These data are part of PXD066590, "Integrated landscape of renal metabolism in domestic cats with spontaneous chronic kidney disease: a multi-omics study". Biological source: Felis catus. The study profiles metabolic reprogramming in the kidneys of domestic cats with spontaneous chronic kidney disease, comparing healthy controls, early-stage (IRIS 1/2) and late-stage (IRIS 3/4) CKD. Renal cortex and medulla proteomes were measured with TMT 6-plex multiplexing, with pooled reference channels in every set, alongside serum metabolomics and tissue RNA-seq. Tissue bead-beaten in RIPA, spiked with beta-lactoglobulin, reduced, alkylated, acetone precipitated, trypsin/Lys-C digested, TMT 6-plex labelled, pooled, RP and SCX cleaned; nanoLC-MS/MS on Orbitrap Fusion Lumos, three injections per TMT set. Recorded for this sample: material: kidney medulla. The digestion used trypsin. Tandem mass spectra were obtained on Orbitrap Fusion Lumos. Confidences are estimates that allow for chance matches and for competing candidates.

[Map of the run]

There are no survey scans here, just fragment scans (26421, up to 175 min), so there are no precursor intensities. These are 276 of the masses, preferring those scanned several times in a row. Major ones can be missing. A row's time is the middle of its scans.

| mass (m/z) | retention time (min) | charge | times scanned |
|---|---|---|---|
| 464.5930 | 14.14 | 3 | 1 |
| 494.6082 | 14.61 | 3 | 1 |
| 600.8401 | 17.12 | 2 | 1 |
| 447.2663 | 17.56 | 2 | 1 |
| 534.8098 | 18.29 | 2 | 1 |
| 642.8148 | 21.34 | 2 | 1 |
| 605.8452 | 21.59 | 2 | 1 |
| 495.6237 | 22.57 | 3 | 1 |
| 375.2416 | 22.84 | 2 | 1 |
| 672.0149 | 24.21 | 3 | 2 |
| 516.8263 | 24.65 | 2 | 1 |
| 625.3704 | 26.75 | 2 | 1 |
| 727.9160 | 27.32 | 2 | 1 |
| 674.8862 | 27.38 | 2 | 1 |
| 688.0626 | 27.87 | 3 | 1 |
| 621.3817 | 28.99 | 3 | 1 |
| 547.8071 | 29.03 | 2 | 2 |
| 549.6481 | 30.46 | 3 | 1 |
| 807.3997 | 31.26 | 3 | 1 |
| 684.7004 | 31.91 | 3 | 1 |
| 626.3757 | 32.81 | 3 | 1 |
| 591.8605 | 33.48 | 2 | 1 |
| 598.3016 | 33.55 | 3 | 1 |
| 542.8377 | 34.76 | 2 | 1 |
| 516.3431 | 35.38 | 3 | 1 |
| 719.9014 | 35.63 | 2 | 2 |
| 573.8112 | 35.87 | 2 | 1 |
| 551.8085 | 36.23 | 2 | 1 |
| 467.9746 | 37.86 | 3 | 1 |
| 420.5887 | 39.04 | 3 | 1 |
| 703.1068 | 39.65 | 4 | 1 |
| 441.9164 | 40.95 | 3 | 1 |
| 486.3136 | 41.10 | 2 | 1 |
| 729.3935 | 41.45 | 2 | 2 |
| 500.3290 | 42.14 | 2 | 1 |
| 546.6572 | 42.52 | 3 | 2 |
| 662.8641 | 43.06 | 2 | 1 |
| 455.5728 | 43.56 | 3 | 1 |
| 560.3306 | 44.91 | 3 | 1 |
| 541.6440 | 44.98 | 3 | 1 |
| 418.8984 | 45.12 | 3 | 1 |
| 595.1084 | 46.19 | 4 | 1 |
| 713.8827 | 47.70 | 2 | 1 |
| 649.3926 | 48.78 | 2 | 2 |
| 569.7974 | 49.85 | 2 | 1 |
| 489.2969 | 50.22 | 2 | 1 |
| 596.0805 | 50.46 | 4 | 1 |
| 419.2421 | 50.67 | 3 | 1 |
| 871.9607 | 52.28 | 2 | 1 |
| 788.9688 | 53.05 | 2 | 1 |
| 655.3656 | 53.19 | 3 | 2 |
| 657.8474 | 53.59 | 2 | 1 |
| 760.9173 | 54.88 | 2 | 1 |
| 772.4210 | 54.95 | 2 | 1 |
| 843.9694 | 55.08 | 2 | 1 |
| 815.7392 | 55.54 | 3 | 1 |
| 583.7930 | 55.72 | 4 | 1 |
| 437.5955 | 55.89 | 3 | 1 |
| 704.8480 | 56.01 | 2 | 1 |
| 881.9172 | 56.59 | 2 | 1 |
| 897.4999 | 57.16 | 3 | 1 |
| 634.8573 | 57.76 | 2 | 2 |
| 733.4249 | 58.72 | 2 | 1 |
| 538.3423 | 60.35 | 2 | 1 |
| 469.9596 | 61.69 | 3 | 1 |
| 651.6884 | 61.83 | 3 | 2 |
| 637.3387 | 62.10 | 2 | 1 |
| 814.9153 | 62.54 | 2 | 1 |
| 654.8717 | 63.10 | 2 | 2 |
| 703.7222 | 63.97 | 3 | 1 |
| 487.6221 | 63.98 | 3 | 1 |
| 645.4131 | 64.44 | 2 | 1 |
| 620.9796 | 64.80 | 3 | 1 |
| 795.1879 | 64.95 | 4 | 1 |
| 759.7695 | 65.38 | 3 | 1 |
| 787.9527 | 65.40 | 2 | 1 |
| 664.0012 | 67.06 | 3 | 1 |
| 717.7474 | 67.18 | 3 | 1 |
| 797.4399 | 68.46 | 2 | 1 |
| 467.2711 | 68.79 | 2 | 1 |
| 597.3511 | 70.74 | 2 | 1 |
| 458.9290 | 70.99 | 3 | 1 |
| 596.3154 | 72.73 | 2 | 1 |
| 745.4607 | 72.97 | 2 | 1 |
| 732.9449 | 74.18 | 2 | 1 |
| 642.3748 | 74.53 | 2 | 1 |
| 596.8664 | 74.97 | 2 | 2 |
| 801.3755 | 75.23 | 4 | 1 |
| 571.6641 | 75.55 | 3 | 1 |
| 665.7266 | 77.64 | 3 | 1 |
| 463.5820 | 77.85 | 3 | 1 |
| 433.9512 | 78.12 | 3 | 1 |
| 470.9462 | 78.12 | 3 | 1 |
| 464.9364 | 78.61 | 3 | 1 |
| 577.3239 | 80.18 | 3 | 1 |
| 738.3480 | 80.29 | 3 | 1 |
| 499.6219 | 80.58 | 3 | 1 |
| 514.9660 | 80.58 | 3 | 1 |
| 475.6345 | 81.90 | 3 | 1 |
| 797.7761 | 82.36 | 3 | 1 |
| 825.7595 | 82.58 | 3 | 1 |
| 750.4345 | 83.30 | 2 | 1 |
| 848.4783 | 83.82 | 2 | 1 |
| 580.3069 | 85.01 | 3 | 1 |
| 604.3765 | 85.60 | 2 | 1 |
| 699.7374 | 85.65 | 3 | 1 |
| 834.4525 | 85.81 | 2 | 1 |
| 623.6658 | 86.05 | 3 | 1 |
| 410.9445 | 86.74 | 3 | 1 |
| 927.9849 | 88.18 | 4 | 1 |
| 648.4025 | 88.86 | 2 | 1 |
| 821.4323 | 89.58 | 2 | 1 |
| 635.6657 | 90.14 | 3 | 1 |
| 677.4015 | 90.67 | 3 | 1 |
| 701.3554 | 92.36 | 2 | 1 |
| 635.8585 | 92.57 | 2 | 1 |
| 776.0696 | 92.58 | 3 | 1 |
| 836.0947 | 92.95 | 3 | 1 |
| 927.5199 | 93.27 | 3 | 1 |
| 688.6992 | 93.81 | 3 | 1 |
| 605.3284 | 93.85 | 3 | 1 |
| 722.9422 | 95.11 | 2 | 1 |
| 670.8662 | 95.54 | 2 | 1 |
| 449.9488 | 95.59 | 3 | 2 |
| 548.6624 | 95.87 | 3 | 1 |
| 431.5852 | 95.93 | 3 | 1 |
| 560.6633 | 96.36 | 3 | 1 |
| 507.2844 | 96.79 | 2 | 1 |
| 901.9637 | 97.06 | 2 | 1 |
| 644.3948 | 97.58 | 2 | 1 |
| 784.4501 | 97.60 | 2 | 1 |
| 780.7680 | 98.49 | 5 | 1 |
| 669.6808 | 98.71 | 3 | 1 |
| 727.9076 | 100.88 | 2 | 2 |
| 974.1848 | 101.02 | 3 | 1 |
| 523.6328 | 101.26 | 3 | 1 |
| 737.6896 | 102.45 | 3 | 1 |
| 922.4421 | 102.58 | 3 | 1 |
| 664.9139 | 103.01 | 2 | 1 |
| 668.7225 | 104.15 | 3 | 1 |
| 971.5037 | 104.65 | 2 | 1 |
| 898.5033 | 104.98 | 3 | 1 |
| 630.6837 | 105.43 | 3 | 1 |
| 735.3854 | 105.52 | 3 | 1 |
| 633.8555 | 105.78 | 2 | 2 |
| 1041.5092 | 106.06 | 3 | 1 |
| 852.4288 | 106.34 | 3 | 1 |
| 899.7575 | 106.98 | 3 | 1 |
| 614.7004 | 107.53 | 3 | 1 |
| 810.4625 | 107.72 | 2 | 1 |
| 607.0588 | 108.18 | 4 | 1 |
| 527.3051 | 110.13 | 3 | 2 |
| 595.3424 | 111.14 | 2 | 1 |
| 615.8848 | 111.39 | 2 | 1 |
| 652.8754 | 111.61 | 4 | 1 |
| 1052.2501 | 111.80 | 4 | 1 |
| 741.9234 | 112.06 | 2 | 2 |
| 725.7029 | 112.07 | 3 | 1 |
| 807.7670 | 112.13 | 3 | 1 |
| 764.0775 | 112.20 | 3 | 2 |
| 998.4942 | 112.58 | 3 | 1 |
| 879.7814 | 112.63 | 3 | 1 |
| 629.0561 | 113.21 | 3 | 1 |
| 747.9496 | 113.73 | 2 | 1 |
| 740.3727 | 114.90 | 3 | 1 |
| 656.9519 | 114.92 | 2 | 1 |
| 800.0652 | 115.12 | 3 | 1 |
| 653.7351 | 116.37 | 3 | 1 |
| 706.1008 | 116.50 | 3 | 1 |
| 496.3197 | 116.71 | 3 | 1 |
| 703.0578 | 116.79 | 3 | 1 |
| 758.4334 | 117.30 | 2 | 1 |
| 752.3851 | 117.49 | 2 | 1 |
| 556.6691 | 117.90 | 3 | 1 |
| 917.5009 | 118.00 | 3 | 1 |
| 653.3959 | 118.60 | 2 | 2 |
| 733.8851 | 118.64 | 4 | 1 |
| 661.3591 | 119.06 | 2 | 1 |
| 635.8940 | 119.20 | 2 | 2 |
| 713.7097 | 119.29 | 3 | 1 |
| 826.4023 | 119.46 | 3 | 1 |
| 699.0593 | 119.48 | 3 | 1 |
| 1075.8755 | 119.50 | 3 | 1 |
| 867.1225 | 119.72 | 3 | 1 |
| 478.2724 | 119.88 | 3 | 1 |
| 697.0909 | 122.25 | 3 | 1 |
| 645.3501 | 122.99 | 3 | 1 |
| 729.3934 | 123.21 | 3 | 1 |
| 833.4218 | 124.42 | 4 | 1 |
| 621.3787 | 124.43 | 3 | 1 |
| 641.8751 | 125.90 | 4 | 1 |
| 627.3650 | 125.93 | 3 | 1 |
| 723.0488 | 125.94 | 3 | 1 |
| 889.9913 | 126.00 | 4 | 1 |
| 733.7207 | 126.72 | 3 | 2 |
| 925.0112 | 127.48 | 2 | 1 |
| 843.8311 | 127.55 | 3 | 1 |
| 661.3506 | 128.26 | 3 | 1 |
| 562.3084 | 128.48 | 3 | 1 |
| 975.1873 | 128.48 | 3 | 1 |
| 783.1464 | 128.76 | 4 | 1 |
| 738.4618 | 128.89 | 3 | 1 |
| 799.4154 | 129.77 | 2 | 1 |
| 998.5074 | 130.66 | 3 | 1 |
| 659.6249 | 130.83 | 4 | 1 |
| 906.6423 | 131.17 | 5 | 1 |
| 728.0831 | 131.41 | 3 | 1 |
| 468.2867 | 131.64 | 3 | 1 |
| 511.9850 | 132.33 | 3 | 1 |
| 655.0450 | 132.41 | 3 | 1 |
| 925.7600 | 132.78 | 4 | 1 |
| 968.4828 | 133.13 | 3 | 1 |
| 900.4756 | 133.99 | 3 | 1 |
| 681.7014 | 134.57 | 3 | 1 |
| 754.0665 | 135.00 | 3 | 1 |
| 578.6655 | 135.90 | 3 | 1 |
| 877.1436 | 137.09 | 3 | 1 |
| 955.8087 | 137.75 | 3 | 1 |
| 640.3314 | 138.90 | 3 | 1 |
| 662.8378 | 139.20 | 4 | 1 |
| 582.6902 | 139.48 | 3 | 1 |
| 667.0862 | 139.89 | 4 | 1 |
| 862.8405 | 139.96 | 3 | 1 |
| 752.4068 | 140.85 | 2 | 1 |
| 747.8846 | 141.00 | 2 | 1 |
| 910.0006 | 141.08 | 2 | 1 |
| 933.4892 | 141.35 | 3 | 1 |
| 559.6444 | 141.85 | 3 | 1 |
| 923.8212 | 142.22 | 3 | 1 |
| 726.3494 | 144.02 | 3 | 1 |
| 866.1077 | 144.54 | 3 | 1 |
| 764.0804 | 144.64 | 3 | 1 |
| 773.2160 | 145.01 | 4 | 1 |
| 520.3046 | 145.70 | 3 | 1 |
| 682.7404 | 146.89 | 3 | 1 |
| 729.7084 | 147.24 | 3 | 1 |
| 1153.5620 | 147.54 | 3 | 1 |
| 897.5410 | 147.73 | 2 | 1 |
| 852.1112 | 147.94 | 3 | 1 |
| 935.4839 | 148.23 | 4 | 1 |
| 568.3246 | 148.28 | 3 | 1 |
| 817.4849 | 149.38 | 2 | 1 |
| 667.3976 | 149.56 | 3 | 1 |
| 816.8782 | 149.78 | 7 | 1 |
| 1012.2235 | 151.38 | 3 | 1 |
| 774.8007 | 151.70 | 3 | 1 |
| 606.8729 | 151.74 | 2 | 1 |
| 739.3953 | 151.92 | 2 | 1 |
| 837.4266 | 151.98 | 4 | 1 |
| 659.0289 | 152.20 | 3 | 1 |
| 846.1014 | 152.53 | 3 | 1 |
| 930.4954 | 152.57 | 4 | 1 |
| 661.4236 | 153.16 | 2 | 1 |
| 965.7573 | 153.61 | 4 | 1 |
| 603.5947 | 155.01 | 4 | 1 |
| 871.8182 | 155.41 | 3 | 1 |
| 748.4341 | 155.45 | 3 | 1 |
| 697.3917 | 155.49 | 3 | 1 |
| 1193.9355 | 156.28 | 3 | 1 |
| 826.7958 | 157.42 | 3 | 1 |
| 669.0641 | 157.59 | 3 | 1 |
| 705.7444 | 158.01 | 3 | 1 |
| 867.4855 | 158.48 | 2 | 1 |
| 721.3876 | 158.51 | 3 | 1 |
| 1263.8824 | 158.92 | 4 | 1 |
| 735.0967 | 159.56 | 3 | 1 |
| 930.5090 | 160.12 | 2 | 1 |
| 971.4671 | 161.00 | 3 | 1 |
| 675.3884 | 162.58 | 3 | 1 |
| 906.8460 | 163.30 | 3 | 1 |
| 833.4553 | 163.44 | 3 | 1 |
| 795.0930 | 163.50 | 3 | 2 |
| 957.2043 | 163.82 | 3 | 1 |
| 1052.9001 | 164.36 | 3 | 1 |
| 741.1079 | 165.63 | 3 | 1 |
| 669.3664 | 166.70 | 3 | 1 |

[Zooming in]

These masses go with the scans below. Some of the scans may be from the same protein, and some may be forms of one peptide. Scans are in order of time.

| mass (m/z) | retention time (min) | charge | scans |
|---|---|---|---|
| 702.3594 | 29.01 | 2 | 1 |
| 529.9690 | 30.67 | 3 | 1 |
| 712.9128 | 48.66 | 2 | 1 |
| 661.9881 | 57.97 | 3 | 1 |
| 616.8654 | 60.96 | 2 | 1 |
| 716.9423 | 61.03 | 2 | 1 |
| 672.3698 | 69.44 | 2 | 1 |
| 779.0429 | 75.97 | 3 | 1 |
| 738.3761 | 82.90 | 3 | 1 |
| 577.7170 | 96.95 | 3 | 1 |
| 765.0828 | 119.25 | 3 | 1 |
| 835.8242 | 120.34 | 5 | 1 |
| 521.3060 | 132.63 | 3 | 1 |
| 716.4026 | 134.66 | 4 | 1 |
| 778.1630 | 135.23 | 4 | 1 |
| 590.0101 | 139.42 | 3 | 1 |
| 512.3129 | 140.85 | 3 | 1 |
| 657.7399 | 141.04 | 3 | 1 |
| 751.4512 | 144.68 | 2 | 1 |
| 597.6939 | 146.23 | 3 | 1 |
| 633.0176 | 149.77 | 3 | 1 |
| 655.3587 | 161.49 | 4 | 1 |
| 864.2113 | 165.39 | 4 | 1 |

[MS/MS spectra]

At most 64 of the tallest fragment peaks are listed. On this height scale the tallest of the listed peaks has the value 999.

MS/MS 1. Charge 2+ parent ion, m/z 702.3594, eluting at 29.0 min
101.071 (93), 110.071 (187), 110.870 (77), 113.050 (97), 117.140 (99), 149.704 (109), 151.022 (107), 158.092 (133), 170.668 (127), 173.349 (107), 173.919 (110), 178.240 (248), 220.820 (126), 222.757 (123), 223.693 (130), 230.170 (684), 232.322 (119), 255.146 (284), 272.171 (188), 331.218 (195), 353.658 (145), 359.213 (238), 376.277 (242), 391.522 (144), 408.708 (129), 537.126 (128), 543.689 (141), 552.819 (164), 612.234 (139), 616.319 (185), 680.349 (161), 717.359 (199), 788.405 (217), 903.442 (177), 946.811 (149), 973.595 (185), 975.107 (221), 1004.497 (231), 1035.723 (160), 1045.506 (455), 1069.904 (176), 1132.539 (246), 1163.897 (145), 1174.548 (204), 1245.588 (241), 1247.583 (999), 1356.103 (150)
Potential peptides:
- [TMT6plex]-EGAETWTQPR, 99%
Protein: PDZ domain-containing protein (PDZK1, A0ABI7ZKX1)
Marked peaks: 101.071 imm(Q), 158.092 y1-NH3+, 230.170 tag ion, 255.146 y2-NH3+, 272.171 y2+, 331.218 a1+, 359.213 b1+, 616.319 b4+, 717.359 b5+, 788.405 y6+, 903.442 b6+, 1004.497 b7+, 1045.506 y9+, 1132.539 b8+

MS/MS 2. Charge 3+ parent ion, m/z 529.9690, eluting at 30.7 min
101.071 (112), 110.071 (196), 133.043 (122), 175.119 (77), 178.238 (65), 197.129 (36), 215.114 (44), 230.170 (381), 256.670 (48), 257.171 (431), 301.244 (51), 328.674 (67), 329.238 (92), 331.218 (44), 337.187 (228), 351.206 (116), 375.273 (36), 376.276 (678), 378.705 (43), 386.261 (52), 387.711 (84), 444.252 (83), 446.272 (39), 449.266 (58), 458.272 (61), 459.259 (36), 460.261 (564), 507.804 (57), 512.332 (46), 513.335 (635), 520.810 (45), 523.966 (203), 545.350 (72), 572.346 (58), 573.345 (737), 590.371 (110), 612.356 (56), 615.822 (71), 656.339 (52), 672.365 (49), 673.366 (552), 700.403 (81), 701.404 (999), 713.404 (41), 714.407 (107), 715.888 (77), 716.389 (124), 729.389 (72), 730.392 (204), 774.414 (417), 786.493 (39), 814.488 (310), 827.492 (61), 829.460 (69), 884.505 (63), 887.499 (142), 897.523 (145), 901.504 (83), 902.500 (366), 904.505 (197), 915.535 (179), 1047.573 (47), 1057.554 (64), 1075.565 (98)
Potential peptides:
- [TMT6plex]-TEIQLTC[Carbamidomethyl]HK[TMT6plex], 99%
Protein: Synaptophysin like 1 (SYPL1, A0ABI7XC66)
Marked peaks: 101.071 imm(Q), 110.071 imm(H), 133.043 imm(C(cam)), 230.170 tag ion, 257.171 y2++, 328.674 y3-NH3++, 331.218 b1+, 337.187 y3++, 376.276 y1+, 378.705 y4-H2O++, 387.711 y4++, 444.252 y5++, 460.261 b2+, 513.335 y2+, 523.966 parent-H2O+++, 545.350 a3+, 573.345 b3+, 656.339 y3-NH3+, 673.366 y3+, 701.404 b4+, 774.414 y4+, 786.493 a5+, 814.488 b5+, 887.499 y5+, 897.523 b6-H2O+, 915.535 b6+, 1047.573 a7+, 1057.554 b7-H2O+, 1075.565 b7+

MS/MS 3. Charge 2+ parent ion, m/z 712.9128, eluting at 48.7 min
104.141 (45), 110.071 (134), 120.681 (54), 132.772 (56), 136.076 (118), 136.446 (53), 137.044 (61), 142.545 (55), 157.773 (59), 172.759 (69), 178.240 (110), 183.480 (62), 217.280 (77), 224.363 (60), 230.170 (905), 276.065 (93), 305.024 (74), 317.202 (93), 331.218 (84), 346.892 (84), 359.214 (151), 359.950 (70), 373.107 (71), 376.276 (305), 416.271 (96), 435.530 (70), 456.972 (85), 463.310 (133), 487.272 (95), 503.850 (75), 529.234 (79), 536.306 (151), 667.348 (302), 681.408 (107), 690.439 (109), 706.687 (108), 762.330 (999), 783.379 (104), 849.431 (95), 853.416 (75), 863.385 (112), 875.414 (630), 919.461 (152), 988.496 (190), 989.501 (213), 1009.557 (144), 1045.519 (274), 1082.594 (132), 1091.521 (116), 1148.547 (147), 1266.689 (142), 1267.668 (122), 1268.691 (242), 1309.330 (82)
Potential peptides:
- [TMT6plex]-SVSTMNLSK[TMT6plex], 90%
Protein: Microtubule associated protein 7 (MAP7, A0ABI7WUP8)
Marked peaks: 230.170 tag ion, 317.202 b1+, 376.276 y1+, 416.271 b2+, 463.310 y2+, 690.439 y4+, 849.431 b6+, 1009.557 y7+

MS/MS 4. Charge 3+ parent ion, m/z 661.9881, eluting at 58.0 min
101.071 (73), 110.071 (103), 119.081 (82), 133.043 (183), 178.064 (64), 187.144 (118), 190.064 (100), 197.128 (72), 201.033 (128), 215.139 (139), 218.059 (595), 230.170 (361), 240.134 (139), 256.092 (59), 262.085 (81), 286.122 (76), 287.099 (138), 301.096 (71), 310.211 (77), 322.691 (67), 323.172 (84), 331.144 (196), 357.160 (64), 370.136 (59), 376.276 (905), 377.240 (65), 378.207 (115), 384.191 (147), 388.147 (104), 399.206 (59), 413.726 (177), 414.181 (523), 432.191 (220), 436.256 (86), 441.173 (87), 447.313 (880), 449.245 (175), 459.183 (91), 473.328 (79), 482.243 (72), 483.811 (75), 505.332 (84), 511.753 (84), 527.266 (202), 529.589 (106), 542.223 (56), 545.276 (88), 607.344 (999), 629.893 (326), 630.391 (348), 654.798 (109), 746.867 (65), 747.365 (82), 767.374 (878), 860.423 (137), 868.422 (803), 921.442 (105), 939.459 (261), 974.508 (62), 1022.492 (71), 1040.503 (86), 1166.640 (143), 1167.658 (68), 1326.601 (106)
Potential peptides:
- GC[Carbamidomethyl]ITIIGGGDTATC[Carbamidomethyl]C[Carbamidomethyl]AK[TMT6plex], 99%
Protein: Phosphoglycerate kinase (PGK1, A0ABI7VS79)
Marked peaks: 133.043 imm(C(cam)), 187.144 int IT-CO, 190.064 a2+, 197.128 int IT-H2O, 215.139 int IT, 218.059 b2+, 230.170 tag ion, 262.085 int TC[Carbamidomethyl], 287.099 int GGGD, 331.144 b3+, 376.276 y1+, 384.191 y4++, 414.181 b4-H2O+, 432.191 b4+, 447.313 y2+, 511.753 y7-H2O++, 527.266 b5-H2O+, 545.276 b5+, 607.344 y3+, 654.798 y11-H2O++, 767.374 y4+, 868.422 y5+, 921.442 y6-H2O+, 939.459 y6+, 1022.492 y7-H2O+, 1040.503 y7+, 1326.601 y11+

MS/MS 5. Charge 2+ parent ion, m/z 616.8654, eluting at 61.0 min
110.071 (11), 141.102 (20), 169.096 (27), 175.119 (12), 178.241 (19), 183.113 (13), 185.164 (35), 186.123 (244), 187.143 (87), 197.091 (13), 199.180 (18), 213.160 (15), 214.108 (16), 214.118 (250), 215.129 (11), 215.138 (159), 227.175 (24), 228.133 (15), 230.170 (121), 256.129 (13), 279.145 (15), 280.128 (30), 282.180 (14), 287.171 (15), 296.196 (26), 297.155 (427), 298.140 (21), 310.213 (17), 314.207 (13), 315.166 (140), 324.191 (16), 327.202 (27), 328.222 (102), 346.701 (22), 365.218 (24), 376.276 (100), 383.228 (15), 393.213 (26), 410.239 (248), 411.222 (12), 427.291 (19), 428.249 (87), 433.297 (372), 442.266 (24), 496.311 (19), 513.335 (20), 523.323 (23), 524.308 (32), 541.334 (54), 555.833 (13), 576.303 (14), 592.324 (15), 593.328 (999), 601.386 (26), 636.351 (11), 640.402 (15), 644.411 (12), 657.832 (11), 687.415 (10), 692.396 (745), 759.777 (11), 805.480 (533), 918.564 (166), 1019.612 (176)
Potential peptides:
- NVTLLVC[Carbamidomethyl]GK[TMT6plex], 99%
Protein: PDZ domain-containing protein (PDZK1, A0ABI7ZKX1)
Marked peaks: 185.164 int LV-CO, 186.123 a2+, 187.143 int TL-CO, 197.091 b2-NH3+, 199.180 int LL-CO, 213.160 int LV, 214.118 b2+, 215.138 int TL, 227.175 int LL, 230.170 tag ion, 287.171 a3+, 296.196 int VTL-H2O, 297.155 b3-H2O+, 298.140 b3-NH3+, 310.213 int TLL-H2O, 314.207 int VTL, 315.166 b3+, 328.222 int TLL, 346.701 y4++, 376.276 y1+, 410.239 b4-H2O+, 411.222 b4-NH3+, 427.291 int VTLL, 428.249 b4+, 433.297 y2+, 523.323 b5-H2O+, 524.308 b5-NH3+, 541.334 b5+, 576.303 y3-NH3+, 593.328 y3+, 640.402 b6+, 692.396 y4+, 805.480 y5+, 918.564 y6+, 1019.612 y7+

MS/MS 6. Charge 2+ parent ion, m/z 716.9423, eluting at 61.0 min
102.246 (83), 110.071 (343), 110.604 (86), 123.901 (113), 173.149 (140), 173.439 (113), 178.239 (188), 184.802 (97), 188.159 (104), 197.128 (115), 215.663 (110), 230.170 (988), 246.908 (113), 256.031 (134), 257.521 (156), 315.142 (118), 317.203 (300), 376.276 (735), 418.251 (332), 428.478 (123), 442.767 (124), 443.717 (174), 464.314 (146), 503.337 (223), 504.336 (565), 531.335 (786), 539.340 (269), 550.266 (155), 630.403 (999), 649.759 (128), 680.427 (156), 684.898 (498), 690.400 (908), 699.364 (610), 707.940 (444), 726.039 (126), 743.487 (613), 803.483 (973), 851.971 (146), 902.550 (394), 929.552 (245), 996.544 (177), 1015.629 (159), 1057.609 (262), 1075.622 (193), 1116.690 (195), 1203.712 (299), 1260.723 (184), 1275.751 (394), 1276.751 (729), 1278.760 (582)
Potential peptides:
- [TMT6plex]-STLVLGEGAK[TMT6plex], 99%
Protein: Protein AMBP (AMBP, E1CJT2)
Marked peaks: 230.170 tag ion, 317.203 b1+, 376.276 y1+, 418.251 b2+, 503.337 a3+, 504.336 y3+, 531.335 b3+, 630.403 b4+, 690.400 y5+, 707.940 parent-H2O++, 743.487 b5+, 803.483 y6+, 902.550 y7+, 929.552 b7+, 1015.629 y8+, 1057.609 b9+, 1116.690 y9+

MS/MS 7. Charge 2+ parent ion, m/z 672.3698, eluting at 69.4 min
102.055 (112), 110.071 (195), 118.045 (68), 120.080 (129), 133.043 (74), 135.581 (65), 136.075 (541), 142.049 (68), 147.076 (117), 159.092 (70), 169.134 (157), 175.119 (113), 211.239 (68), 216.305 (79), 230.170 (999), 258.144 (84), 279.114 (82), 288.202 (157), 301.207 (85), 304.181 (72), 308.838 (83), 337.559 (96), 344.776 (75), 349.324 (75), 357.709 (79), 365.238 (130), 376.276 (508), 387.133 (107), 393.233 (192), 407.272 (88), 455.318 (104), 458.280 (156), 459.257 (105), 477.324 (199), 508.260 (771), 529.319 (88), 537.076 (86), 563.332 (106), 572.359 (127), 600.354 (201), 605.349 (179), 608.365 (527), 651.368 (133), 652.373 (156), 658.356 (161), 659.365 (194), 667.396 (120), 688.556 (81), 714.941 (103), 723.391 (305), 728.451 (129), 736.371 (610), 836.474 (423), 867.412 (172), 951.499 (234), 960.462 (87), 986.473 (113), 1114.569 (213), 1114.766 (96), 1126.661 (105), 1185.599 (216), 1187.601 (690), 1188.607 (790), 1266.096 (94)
Potential peptides:
- [TMT6plex]-YDIDMTK[TMT6plex], 99%
Protein: NADH dehydrogenase [ubiquinone] iron-sulfur protein 8, mitochondrial (NDUFS8, A0ABI8AIX6)
Marked peaks: 136.075 imm(Y), 230.170 tag ion, 365.238 a1+, 376.276 y1+, 393.233 b1+, 477.324 y2+, 508.260 b2+, 608.365 y3+, 723.391 y4+, 736.371 b4+, 836.474 y5+, 867.412 b5+, 951.499 y6+

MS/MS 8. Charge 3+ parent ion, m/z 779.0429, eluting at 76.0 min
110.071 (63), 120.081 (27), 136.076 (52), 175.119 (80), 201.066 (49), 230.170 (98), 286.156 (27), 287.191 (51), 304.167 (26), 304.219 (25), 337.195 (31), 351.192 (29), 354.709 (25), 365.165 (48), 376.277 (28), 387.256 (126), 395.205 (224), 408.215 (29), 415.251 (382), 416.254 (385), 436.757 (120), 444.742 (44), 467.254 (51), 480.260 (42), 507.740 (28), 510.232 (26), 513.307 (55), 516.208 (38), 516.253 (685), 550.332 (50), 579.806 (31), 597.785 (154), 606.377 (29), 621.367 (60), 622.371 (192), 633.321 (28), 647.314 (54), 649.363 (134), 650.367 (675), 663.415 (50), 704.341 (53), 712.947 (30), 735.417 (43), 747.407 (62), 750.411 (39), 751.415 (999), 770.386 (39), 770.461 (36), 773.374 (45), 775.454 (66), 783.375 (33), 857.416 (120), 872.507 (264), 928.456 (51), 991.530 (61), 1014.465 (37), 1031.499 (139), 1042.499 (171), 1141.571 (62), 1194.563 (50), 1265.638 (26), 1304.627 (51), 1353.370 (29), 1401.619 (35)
Potential peptides:
- [TMT6plex]-RGEENTDYVNASFIDGYR, 99%
Protein: Receptor-type tyrosine-protein phosphatase alpha (PTPRA, A0ABI7Y1Q9)
Marked peaks: 120.081 imm(F), 136.076 imm(Y), 175.119 y1+, 230.170 tag ion, 351.192 b4++, 395.205 y3+, 408.215 b5++, 507.740 b7-NH3++, 510.232 y4+, 516.253 b7++, 597.785 b8++, 647.314 b9++, 704.341 b10++, 770.386 y6+, 773.374 parent-NH3+++, 783.375 b12++, 857.416 y7+, 928.456 y8+, 1014.465 b7-NH3+, 1031.499 b7+, 1042.499 y9+, 1141.571 y10+, 1194.563 b8+, 1304.627 y11+

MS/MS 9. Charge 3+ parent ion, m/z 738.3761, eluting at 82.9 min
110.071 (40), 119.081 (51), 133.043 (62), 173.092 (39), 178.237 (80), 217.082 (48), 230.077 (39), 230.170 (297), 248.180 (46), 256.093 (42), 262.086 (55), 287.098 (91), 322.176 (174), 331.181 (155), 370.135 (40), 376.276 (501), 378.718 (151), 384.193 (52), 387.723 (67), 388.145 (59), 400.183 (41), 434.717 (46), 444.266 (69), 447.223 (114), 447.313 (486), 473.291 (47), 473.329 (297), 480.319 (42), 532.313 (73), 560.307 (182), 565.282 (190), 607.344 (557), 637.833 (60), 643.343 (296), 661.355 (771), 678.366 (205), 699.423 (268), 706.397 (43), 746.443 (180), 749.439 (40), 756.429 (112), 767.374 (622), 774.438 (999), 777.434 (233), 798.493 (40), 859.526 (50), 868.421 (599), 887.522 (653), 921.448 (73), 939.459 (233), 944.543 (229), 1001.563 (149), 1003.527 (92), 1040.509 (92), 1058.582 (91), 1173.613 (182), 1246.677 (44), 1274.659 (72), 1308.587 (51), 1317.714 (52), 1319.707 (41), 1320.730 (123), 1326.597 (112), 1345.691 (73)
Relative to scan 4, this peptide measures about 229.16 Da heavier. The peaks in common include scan 4's y2+, y3+, y4+, y4++, y5+, y6+, y7+ and y11+. Shifted by that mass: scan 4's b2+ to 447.223, b3+ to 560.307, b4+ to 661.355, b5+ to 774.438.
Potential peptides:
- [TMT6plex]-GC[Carbamidomethyl]ITIIGGGDTATC[Carbamidomethyl]C[Carbamidomethyl]AK[TMT6plex], 99%
Protein: Phosphoglycerate kinase (PGK1, A0ABI7VS79)
Marked peaks: 133.043 imm(C(cam)), 173.092 int TA, 217.082 int DT, 230.077 int GGD, 230.170 tag ion, 262.086 int TC[Carbamidomethyl], 287.098 int GGGD, 376.276 y1+, 384.193 y4++, 434.717 y5++, 447.223 b2+, 447.313 y2+, 532.313 a3+, 560.307 b3+, 607.344 y3+, 643.343 b4-H2O+, 661.355 b4+, 746.443 a5+, 756.429 b5-H2O+, 767.374 y4+, 774.438 b5+, 859.526 a6+, 868.421 y5+, 887.522 b6+, 921.448 y6-H2O+, 939.459 y6+, 944.543 b7+, 1001.563 b8+, 1040.509 y7+, 1058.582 b9+, 1173.613 b10+, 1274.659 b11+, 1308.587 y11-H2O+, 1326.597 y11+, 1345.691 b12+

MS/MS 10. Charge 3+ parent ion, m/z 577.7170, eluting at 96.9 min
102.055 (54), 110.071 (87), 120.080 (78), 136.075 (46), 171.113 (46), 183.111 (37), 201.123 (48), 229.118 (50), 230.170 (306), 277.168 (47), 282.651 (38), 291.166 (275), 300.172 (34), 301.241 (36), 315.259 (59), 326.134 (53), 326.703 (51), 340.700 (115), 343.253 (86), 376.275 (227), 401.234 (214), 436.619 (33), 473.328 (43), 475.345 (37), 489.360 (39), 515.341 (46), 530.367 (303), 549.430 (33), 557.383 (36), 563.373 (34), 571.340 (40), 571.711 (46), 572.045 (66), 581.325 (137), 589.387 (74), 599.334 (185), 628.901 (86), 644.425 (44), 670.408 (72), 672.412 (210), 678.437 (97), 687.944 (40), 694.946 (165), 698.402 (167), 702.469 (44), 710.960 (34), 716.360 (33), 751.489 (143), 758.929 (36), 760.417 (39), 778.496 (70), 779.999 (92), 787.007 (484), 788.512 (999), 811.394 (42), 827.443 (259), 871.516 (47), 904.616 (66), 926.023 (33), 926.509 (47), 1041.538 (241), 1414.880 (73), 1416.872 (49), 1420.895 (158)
Potential peptides:
- [TMT6plex]-LTLDK[TMT6plex]LNVK[TMT6plex], 99%
Protein: Phosphoglycerate kinase (PGK1, A0ABI7VS79)
Marked peaks: 230.170 tag ion, 315.259 a1+, 343.253 b1+, 376.275 y1+, 475.345 y2+, 515.341 b5++, 530.367 y5++, 557.383 b3+, 563.373 b6-NH3++, 571.711 parent-H2O+++, 572.045 parent-NH3+++, 589.387 y3+, 628.901 b7++, 644.425 y7++, 672.412 b4+, 678.437 b8++, 694.946 y8++, 702.469 y4+

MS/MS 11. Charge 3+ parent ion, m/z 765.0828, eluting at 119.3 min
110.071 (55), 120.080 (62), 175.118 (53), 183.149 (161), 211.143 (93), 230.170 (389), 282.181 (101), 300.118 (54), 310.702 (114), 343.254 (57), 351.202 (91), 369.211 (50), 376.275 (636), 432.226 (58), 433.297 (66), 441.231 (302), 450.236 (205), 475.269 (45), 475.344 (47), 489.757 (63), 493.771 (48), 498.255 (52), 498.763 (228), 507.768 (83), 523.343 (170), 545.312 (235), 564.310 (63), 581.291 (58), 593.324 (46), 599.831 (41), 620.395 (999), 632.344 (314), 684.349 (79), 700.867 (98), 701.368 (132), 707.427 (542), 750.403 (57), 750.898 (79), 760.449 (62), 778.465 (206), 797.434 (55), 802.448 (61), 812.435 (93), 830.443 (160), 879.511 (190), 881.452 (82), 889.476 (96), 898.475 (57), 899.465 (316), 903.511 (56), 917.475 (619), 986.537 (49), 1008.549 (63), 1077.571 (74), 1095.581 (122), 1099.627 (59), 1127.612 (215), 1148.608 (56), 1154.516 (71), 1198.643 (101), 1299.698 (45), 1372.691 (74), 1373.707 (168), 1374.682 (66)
Potential peptides:
- [TMT6plex]-SLDSPTSPLASETASPFK[TMT6plex], 99%
Protein: A kinase-anchoring proteins AKAP-5 and AKAP-12 calmodulin (CaM)-binding domain-containing protein (AKAP12, A0ABI7Y1Y1)
Marked peaks: 120.080 imm(F), 183.149 int PL-CO, 211.143 int PL, 230.170 tag ion, 282.181 int PLA, 300.118 int DSP, 310.702 y3++, 369.211 int SPLA, 376.275 y1+, 498.255 int PLASE, 523.343 y2+, 545.312 b3+, 620.395 y3+, 632.344 b4+, 707.427 y4+, 760.449 y5-H2O+, 778.465 y5+, 802.448 a6+, 812.435 b6-H2O+, 830.443 b6+, 879.511 y6+, 889.476 a7+, 899.465 b7-H2O+, 917.475 b7+, 1008.549 y7+, 1077.571 y8-H2O+, 1095.581 y8+, 1127.612 b9+, 1148.608 y9-H2O+, 1198.643 b10+

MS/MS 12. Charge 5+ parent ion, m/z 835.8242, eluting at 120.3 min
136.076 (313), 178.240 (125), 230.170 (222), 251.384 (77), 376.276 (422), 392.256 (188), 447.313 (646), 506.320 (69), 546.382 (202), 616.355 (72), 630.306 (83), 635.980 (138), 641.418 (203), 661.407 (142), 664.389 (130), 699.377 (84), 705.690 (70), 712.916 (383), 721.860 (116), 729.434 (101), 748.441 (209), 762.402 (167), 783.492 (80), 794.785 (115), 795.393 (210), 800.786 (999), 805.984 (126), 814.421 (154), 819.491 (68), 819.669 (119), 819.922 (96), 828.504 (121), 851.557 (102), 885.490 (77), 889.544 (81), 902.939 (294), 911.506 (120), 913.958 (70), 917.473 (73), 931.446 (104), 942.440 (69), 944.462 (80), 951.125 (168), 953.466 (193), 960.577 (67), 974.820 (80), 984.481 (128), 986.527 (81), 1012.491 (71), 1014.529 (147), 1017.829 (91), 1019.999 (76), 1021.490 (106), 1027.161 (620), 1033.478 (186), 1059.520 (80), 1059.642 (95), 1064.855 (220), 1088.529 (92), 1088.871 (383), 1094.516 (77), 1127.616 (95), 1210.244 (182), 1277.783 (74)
Potential peptides:
- [TMT6plex]-YLTNAYSRDEFTNTC[Carbamidomethyl]PSDK[TMT6plex]EVEIAYSDVAK[TMT6plex] picked at isotope +1, 99%
Protein: Chloride intracellular channel protein (CLIC4, A0ABI8AD37)
Marked peaks: 136.076 imm(Y), 230.170 tag ion, 376.276 y1+, 447.313 y2+, 506.320 b2+, 546.382 y3+, 661.407 y4+, 721.860 b10++, 748.441 y5+, 795.393 b11++, 885.490 int PSDK[TMT6plex]EV, 902.939 b13++, 911.506 y6+, 944.462 b14-H2O++, 951.125 b20+++, 953.466 b14++, 1027.161 b22+++, 1033.478 b15++, 1064.855 b23+++, 1088.529 b24+++, 1088.871 b24+++ isotope, 1210.244 b27+++

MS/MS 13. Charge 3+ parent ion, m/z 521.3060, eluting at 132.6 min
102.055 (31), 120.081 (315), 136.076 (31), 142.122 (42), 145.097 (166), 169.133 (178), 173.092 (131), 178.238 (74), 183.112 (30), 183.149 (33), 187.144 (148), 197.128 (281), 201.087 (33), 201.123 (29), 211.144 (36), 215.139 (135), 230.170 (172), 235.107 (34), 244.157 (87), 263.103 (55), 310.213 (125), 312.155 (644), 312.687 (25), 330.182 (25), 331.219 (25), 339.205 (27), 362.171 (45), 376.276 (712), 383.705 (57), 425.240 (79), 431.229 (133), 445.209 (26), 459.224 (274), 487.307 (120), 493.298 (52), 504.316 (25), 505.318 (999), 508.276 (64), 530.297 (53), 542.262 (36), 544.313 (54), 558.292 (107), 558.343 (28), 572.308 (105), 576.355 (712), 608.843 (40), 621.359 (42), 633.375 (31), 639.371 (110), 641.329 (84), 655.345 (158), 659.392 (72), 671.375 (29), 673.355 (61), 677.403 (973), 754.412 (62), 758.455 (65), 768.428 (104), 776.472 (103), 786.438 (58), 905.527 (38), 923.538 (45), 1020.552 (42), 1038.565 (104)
Potential peptides:
- ITLPVDFVTAEK[TMT6plex], 99%
Protein: Phosphoglycerate kinase (PGK1, A0ABI7VS79)
Marked peaks: 102.055 imm(E), 120.081 imm(F), 145.097 int TA-CO, 173.092 int TA, 183.112 int VT-H2O, 183.149 int LP-CO, 187.144 a2+, 197.128 b2-H2O+, 201.087 int AE, 201.123 int VT, 211.144 int LP, 215.139 b2+, 230.170 tag ion, 235.107 int DF-CO, 244.157 y2-H2O++, 263.103 int DF, 310.213 b3-H2O+, 312.155 int PVD, 339.205 y4++, 362.171 int VDF, 376.276 y1+, 425.240 int LPVD, 459.224 int PVDF, 487.307 y2-H2O+, 505.318 y2+, 558.292 int PVDFV, 558.343 y3-H2O+, 576.355 y3+, 608.843 y9-H2O++, 621.359 b6-H2O+, 639.371 b6+, 659.392 y4-H2O+, 677.403 y4+, 758.455 y5-H2O+, 768.428 b7-H2O+, 776.472 y5+, 786.438 b7+, 905.527 y6-H2O+, 923.538 y6+, 1020.552 y7-H2O+, 1038.565 y7+

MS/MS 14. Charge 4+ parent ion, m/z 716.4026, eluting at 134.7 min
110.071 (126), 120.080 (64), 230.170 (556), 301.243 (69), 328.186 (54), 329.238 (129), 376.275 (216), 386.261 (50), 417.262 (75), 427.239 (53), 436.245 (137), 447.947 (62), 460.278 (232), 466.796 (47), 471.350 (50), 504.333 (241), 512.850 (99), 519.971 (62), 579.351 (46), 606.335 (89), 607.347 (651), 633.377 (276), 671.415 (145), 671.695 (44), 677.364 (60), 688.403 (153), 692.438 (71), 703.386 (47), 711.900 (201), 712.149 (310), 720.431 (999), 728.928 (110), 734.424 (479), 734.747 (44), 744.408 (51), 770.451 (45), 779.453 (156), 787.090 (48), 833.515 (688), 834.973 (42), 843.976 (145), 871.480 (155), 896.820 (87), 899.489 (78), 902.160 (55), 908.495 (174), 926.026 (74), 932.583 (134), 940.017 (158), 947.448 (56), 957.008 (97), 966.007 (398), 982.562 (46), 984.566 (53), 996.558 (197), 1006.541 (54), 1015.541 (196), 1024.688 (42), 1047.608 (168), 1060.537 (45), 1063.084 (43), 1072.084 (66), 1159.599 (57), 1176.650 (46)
Potential peptides:
- [TMT6plex]-VMFLLVDEETDK[TMT6plex]LHTEQK[TMT6plex], 99%
Protein: PDZ domain-containing protein (PDZK1, A0ABI7ZKX1)
Marked peaks: 110.071 imm(H), 120.080 imm(F), 230.170 tag ion, 301.243 a1+, 328.186 int LVD, 329.238 b1+, 376.275 y1+, 427.239 y5-H2O++, 436.245 y5++, 447.947 y7+++, 460.278 b2+, 471.350 int K[TMT6plex]L, 504.333 y2+, 519.971 y9+++, 579.351 a3+, 607.347 b3+, 633.377 y3+, 671.415 y7++, 677.364 y13+++, 692.438 a4+, 703.386 int ETDK[TMT6plex], 711.900 parent-H2O++++, 712.149 parent-NH3++++, 720.431 b4+, 728.928 y8++, 734.424 y4+, 770.451 y9-H2O++, 779.453 y9++, 787.090 b16+++, 833.515 b5+, 834.973 y10-H2O++, 843.976 y10++, 871.480 y5+, 899.489 y11-H2O++, 908.495 y11++, 932.583 b6+, 940.017 b12++, 957.008 y12-H2O++, 966.007 y12++, 984.566 y6+, 996.558 b13++, 1006.541 y13-H2O++, 1015.541 y13++, 1047.608 b7+, 1063.084 y14-H2O++, 1072.084 y14++, 1176.650 b8+

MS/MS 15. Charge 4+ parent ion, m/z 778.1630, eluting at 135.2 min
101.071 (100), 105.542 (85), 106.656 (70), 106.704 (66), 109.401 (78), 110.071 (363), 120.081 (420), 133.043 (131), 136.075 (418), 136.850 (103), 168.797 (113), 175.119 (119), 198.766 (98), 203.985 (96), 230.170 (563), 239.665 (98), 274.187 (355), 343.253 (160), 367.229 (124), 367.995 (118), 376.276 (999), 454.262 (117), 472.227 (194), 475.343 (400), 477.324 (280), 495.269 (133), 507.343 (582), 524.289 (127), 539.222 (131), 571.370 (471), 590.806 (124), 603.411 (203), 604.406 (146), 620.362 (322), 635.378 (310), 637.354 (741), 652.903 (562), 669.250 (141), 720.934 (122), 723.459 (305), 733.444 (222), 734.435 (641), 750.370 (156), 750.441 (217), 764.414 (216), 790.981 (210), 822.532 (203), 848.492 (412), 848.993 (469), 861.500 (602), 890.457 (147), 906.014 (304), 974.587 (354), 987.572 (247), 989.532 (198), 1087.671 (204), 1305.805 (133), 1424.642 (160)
Potential peptides:
- [TMT6plex]-K[TMT6plex]IVVDQYYLDNFC[Carbamidomethyl]DQLC[Carbamidomethyl]TK[TMT6plex], 98%
Protein: Complement component C6 (C6, A0ABI7YTL9)
Marked peaks: 101.071 imm(Q), 120.081 imm(F), 133.043 imm(C(cam)), 136.075 imm(Y), 230.170 tag ion, 376.276 y1+, 477.324 y2+, 507.343 b5++, 571.370 b6++, 637.354 y3+, 652.903 b7++, 734.435 b8++, 750.441 y4+, 790.981 b9++, 848.492 b10++, 848.993 b10++ isotope

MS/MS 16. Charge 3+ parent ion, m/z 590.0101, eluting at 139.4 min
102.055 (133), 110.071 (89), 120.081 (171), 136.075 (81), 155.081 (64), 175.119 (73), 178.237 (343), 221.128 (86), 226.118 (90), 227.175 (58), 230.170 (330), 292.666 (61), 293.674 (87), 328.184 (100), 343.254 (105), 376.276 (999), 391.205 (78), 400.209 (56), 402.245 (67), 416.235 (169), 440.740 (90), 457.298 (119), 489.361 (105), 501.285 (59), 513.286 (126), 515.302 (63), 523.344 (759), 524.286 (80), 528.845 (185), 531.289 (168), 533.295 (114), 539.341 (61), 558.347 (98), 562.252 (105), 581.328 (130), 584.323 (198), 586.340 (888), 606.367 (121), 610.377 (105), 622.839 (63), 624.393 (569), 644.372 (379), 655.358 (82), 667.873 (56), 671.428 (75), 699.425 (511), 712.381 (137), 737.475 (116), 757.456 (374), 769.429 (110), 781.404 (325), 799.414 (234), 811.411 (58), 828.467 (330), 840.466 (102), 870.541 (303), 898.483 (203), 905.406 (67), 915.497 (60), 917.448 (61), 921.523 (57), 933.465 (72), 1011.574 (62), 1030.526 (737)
Potential peptides:
- [TMT6plex]-ADPAAGSVILLENLR, 99%
Protein: Phosphoglycerate kinase (PGK1, A0ABI7VS79)
Marked peaks: 102.055 imm(E), 175.119 y1+, 230.170 tag ion, 402.245 y3+, 416.235 b2+, 513.286 b3+, 531.289 y4+, 584.323 b4+, 644.372 y5+, 655.358 b5+, 712.381 b6+, 757.456 y6+, 781.404 b7-H2O+, 799.414 b7+, 870.541 y7+, 898.483 b8+, 1011.574 b9+

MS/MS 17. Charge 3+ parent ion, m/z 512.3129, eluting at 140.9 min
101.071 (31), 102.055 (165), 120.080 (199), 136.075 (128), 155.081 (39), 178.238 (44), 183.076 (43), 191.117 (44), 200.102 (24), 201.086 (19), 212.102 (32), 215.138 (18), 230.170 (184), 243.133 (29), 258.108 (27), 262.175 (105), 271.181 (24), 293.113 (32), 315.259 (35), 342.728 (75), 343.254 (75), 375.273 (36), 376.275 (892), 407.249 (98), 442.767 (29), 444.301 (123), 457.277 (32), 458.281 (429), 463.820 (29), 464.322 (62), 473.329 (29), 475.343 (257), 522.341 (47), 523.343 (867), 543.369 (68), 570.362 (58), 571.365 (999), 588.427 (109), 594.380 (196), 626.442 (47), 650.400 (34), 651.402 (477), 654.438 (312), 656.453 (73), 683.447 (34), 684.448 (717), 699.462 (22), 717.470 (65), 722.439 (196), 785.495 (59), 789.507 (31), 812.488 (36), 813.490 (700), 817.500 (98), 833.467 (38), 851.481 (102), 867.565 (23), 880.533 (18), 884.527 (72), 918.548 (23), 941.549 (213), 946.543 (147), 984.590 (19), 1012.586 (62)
Potential peptides:
- [TMT6plex]-IDLIEAGAFK[TMT6plex], 99%
Protein: Xaa-Arg dipeptidase (PM20D2, A0ABI7XM68)
Marked peaks: 102.055 imm(E), 120.080 imm(F), 183.076 int EA-H2O, 200.102 int AGA, 201.086 int EA, 215.138 int IE-CO, 230.170 tag ion, 243.133 int IE, 258.108 int EAG, 262.175 y2++, 315.259 a1+, 343.254 b1+, 376.275 y1+, 458.281 b2+, 523.343 y2+, 543.369 a3+, 571.365 b3+, 594.380 y3+, 651.402 y4+, 656.453 a4+, 684.448 b4+, 722.439 y5+, 785.495 a5+, 813.490 b5+, 833.467 y6-H2O+, 851.481 y6+, 884.527 b6+, 941.549 b7+, 984.590 a8+, 1012.586 b8+

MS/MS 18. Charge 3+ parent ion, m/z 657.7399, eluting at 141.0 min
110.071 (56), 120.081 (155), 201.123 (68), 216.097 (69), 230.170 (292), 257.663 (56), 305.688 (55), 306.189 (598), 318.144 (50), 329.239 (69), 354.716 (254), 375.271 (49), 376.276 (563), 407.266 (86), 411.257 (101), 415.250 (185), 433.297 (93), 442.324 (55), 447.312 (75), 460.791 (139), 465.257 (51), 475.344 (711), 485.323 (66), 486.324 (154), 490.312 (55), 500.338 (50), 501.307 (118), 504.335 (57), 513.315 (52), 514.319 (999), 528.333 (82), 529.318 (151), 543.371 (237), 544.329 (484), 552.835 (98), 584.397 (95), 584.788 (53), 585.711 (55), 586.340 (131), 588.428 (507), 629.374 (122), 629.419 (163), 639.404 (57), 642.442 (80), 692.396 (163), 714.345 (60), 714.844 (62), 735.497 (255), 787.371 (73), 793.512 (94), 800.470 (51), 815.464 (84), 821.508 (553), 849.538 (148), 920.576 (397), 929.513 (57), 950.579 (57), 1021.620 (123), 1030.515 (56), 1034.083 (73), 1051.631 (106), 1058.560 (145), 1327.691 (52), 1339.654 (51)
Potential peptides:
- [TMT6plex]-GQVPPLVTTNFLVK[TMT6plex], 99%
Protein: SEC24 homolog C, COPII coat complex component (SEC24C, A0ABI7ZV11)
Marked peaks: 120.081 imm(F), 201.123 int VT, 216.097 int TN, 230.170 tag ion, 376.276 y1+, 407.266 int VPPL, 411.257 int PLVT, 415.250 b2+, 475.344 y2+, 486.324 a3+, 514.319 b3+, 588.428 y3+, 735.497 y4+, 793.512 a6+, 821.508 b6+, 849.538 y5+, 920.576 b7+, 950.579 y6+, 1021.620 b8+, 1051.631 y7+

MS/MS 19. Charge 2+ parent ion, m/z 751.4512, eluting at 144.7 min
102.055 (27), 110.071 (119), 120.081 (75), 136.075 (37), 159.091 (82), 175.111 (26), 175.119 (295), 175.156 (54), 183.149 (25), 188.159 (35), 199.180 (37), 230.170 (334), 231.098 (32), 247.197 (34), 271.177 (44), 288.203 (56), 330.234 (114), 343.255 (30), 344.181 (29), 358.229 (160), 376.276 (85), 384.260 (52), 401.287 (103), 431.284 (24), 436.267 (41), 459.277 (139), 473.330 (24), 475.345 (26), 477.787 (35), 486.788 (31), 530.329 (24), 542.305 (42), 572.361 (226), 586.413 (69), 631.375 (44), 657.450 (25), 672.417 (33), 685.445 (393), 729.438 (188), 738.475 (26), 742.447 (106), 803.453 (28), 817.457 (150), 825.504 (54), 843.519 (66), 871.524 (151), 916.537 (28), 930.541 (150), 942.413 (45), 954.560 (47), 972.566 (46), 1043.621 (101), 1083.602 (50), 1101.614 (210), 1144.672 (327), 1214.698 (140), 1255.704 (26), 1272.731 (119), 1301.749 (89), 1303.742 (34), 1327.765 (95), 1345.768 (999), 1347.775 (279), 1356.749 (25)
Potential peptides:
- [TMT6plex]-QTLLWTELIR, 99%
Protein: NADH dehydrogenase [ubiquinone] iron-sulfur protein 8, mitochondrial (NDUFS8, A0ABI8AIX6)
Marked peaks: 102.055 imm(E), 159.091 imm(W), 175.119 y1+, 230.170 tag ion, 231.098 int TE, 271.177 y2-NH3+, 288.203 y2+, 330.234 a1+, 344.181 int TEL, 358.229 b1+, 384.260 y3-NH3+, 401.287 y3+, 431.284 a2+, 459.277 b2+, 530.329 y4+, 572.361 b3+, 631.375 y5+, 657.450 a4+, 685.445 b4+, 742.447 parent-H2O++, 817.457 y6+, 871.524 b5+, 930.541 y7+, 954.560 b6-H2O+, 972.566 b6+, 1043.621 y8+, 1083.602 b7-H2O+, 1101.614 b7+, 1144.672 y9+, 1214.698 b8+

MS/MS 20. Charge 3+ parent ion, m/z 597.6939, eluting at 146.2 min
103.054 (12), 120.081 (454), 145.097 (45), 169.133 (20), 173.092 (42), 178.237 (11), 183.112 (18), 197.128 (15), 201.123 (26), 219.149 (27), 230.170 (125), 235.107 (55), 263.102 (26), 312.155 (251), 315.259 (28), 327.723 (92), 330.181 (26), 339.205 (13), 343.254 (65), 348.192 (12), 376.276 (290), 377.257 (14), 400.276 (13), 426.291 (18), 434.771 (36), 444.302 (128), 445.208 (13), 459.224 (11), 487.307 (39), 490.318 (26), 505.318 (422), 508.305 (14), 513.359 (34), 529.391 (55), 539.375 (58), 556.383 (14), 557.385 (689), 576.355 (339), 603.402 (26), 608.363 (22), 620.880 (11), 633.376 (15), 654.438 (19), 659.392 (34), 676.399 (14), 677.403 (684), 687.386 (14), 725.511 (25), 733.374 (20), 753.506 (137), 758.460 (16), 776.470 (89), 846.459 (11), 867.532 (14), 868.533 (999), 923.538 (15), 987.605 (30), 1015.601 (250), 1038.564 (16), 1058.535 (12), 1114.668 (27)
Compared with scan 13, this peptide measures about 229.16 Da heavier. Recurring here: scan 13's y1+, y2+, y3+, y4+, y4++, y5+, y6+ and y7+. Moved by the same mass: that scan's b2+ to 444.302, b6+ to 868.533, b7+ to 1015.601.
Potential peptides:
- [TMT6plex]-ITLPVDFVTAEK[TMT6plex], 99%
Protein: Phosphoglycerate kinase (PGK1, A0ABI7VS79)
Marked peaks: 120.081 imm(F), 145.097 int TA-CO, 169.133 int PV-CO, 173.092 int TA, 183.112 int VT-H2O, 197.128 int PV, 201.123 int VT, 230.170 tag ion, 235.107 int DF-CO, 263.102 int DF, 312.155 int PVD, 315.259 a1+, 330.181 int FVT-H2O, 339.205 y4++, 343.254 b1+, 348.192 int FVT, 376.276 y1+, 426.291 b2-H2O+, 444.302 b2+, 459.224 int PVDF, 487.307 y2-H2O+, 505.318 y2+, 529.391 a3+, 539.375 b3-H2O+, 557.385 b3+, 576.355 y3+, 654.438 b4+, 659.392 y4-H2O+, 677.403 y4+, 725.511 a5+, 753.506 b5+, 758.460 y5-H2O+, 776.470 y5+, 868.533 b6+, 923.538 y6+, 987.605 a7+, 1015.601 b7+, 1038.564 y7+, 1114.668 b8+

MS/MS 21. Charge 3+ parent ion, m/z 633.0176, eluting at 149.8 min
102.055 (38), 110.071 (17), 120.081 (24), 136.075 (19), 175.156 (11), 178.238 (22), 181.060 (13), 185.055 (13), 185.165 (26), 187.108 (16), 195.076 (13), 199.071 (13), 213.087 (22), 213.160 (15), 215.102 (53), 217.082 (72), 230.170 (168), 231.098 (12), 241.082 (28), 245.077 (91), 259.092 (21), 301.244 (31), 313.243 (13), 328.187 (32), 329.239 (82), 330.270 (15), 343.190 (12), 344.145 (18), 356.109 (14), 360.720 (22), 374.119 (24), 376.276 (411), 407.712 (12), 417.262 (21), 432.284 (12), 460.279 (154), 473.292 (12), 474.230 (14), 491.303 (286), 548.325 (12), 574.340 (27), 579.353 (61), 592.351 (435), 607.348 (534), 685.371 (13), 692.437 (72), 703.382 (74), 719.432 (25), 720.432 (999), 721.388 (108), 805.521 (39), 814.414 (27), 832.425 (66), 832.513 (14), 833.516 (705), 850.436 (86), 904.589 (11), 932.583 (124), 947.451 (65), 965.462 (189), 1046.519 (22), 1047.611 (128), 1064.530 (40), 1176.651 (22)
Compared with scan 14, this peptide measures about 965.55 Da lighter. Shared peaks include that scan's b2+, b3+, b4+, b5+, b6+, b7+, b8+ and y1+.
Potential peptides:
- [TMT6plex]-VMFLLVDEETDK[TMT6plex], 99%
Protein: PDZ domain-containing protein (PDZK1, A0ABI7ZKX1)
Marked peaks: 102.055 imm(E), 120.081 imm(F), 185.165 int LV-CO, 187.108 int VD-CO, 199.071 int TD-H2O, 213.087 int ET-H2O, 213.160 int LV, 215.102 int VD, 217.082 int TD, 230.170 tag ion, 231.098 int ET, 241.082 int EE-H2O, 245.077 int DE, 259.092 int EE, 301.244 a1+, 328.187 int LVD, 329.239 b1+, 344.145 int VDE, 356.109 int DEE-H2O, 374.119 int DEE, 376.276 y1+, 432.284 a2+, 460.279 b2+, 473.292 y2-H2O+, 474.230 y6-H2O++, 491.303 y2+, 574.340 y3-H2O+, 579.353 a3+, 592.351 y3+, 607.348 b3+, 692.437 a4+, 703.382 y4-H2O+, 720.432 b4+, 721.388 y4+, 805.521 a5+, 832.425 y5-H2O+, 833.516 b5+, 850.436 y5+, 904.589 a6+, 932.583 b6+, 947.451 y6-H2O+, 965.462 y6+, 1046.519 y7-H2O+, 1047.611 b7+, 1064.530 y7+, 1176.651 b8+

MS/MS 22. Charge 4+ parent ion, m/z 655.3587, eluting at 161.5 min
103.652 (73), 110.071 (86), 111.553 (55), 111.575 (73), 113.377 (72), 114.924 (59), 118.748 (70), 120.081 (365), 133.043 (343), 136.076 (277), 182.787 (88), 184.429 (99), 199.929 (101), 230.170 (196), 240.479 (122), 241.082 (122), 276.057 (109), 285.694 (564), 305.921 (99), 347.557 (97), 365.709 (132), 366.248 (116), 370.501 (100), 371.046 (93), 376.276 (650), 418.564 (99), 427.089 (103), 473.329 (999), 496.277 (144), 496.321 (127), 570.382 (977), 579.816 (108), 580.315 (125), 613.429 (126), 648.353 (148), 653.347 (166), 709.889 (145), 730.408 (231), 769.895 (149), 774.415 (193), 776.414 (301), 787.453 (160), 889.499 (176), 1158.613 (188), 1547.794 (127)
Potential peptides:
- TDVNK[TMT6plex]IEEFLEEVLC[Carbamidomethyl]PPK[TMT6plex], 99%
Protein: Chloride intracellular channel protein (CLIC4, A0ABI8AD37)
Marked peaks: 120.081 imm(F), 133.043 imm(C(cam)), 230.170 tag ion, 285.694 y3++, 365.709 y4++, 376.276 y1+, 473.329 y2+, 570.382 y3+, 579.816 b8++, 580.315 b8++ isotope, 653.347 b9++, 709.889 b10++, 730.408 y4+, 774.415 b11++, 787.453 b5+, 1158.613 b8+

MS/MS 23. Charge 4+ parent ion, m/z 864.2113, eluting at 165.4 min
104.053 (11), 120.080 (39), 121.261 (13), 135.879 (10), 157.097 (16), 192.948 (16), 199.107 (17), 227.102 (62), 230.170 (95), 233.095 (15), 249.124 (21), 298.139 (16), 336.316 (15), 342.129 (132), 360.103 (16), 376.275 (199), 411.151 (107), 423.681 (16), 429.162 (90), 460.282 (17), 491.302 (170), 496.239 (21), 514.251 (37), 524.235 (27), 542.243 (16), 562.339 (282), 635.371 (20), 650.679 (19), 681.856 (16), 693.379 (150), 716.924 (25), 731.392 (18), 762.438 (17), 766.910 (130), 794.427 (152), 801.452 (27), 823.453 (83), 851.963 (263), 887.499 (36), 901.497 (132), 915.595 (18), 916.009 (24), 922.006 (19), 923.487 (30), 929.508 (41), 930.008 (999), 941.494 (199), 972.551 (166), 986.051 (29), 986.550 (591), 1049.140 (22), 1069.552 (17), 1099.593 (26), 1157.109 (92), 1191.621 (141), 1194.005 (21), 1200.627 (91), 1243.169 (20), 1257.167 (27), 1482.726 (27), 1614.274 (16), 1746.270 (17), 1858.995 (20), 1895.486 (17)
Potential peptides:
- [TMT6plex]-ESLLEEFREVALGVGIPEDSIFTMADK[TMT6plex], 99%
Protein: Protein AMBP (AMBP, E1CJT2)
Marked peaks: 104.053 imm(M), 120.080 imm(F), 157.097 int GV, 199.107 int PE-CO, 227.102 int PE, 230.170 tag ion, 233.095 int TM, 249.124 int FT, 342.129 int PED, 376.275 y1+, 429.162 int PEDS, 491.302 y2+, 542.243 int PEDSI, 562.339 y3+, 681.856 b9++, 693.379 y4+, 731.392 b10++, 766.910 b11++, 794.427 y5+, 801.452 b5+, 823.453 b12++, 851.963 b13++, 901.497 b14++, 923.487 y6-H2O+, 930.008 b15++, 941.494 y6+, 986.550 b16++, 1099.593 b18++, 1157.109 b19++, 1191.621 b20-H2O++, 1200.627 b20++, 1257.167 b21++, 1482.726 y11+, 1858.995 b15+

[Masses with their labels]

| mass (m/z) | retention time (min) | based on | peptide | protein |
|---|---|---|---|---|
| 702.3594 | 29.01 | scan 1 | [TMT6plex]-EGAETWTQPR | PDZK1 |
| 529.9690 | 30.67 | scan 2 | [TMT6plex]-TEIQLTC[Carbamidomethyl]HK[TMT6plex] | SYPL1 |
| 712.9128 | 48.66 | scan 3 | [TMT6plex]-SVSTMNLSK[TMT6plex] | MAP7 |
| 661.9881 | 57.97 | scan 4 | GC[Carbamidomethyl]ITIIGGGDTATC[Carbamidomethyl]C[Carbamidomethyl]AK[TMT6plex] | PGK1 |
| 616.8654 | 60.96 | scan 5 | NVTLLVC[Carbamidomethyl]GK[TMT6plex] | PDZK1 |
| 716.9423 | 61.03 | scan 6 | [TMT6plex]-STLVLGEGAK[TMT6plex] | AMBP |
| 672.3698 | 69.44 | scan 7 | [TMT6plex]-YDIDMTK[TMT6plex] | NDUFS8 |
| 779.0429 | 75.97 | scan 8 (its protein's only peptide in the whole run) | [TMT6plex]-RGEENTDYVNASFIDGYR | PTPRA (rests on one peptide) |
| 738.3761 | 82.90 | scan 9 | [TMT6plex]-GC[Carbamidomethyl]ITIIGGGDTATC[Carbamidomethyl]C[Carbamidomethyl]AK[TMT6plex] | PGK1 |
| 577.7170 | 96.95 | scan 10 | [TMT6plex]-LTLDK[TMT6plex]LNVK[TMT6plex] | PGK1 |
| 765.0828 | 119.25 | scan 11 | [TMT6plex]-SLDSPTSPLASETASPFK[TMT6plex] | AKAP12 |
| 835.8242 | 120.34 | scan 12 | [TMT6plex]-YLTNAYSRDEFTNTC[Carbamidomethyl]PSDK[TMT6plex]EVEIAYSDVAK[TMT6plex] picked at isotope +1 | CLIC4 |
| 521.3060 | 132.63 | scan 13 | ITLPVDFVTAEK[TMT6plex] | PGK1 |
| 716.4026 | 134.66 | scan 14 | [TMT6plex]-VMFLLVDEETDK[TMT6plex]LHTEQK[TMT6plex] | PDZK1 |
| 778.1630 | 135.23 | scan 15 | [TMT6plex]-K[TMT6plex]IVVDQYYLDNFC[Carbamidomethyl]DQLC[Carbamidomethyl]TK[TMT6plex] | Complement component C6 (A0ABI7YTL9) |
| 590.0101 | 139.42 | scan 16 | [TMT6plex]-ADPAAGSVILLENLR | PGK1 |
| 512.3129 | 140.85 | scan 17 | [TMT6plex]-IDLIEAGAFK[TMT6plex] | PM20D2 |
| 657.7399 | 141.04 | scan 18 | [TMT6plex]-GQVPPLVTTNFLVK[TMT6plex] | SEC24C |
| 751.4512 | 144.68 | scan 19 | [TMT6plex]-QTLLWTELIR | NDUFS8 |
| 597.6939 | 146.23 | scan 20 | [TMT6plex]-ITLPVDFVTAEK[TMT6plex] | PGK1 |
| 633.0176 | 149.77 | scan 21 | [TMT6plex]-VMFLLVDEETDK[TMT6plex] | PDZK1 |
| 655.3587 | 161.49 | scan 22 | TDVNK[TMT6plex]IEEFLEEVLC[Carbamidomethyl]PPK[TMT6plex] | CLIC4 |
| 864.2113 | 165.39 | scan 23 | [TMT6plex]-ESLLEEFREVALGVGIPEDSIFTMADK[TMT6plex] | AMBP |

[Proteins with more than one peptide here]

- Scans 1, 5, 14 and 21: 4 peptides of PDZ domain-containing protein (PDZK1, A0ABI7ZKX1). These scans cover residues 200-209, 282-299 and 522-530 of its 592 residues.
- Scans 4, 9, 10, 13, 16 and 20: 4 peptides of Phosphoglycerate kinase (PGK1, A0ABI7VS79). These scans cover residues 7-15, 109-123, 280-291 and 366-382 of its 417 residues.
- Scans 6 and 23: 2 peptides of Protein AMBP (AMBP, E1CJT2). These scans cover residues 66-75 and 159-185 of its 352 residues.
- Scans 7 and 19: 2 peptides of NADH dehydrogenase [ubiquinone] iron-sulfur protein 8, mitochondrial (NDUFS8, A0ABI8AIX6). These scans cover residues 78-87 and 164-170 of its 231 residues.
- Scans 12 and 22: 2 peptides of Chloride intracellular channel protein (CLIC4, A0ABI8AD37). These scans cover residues 86-103 and 220-249 of its 253 residues.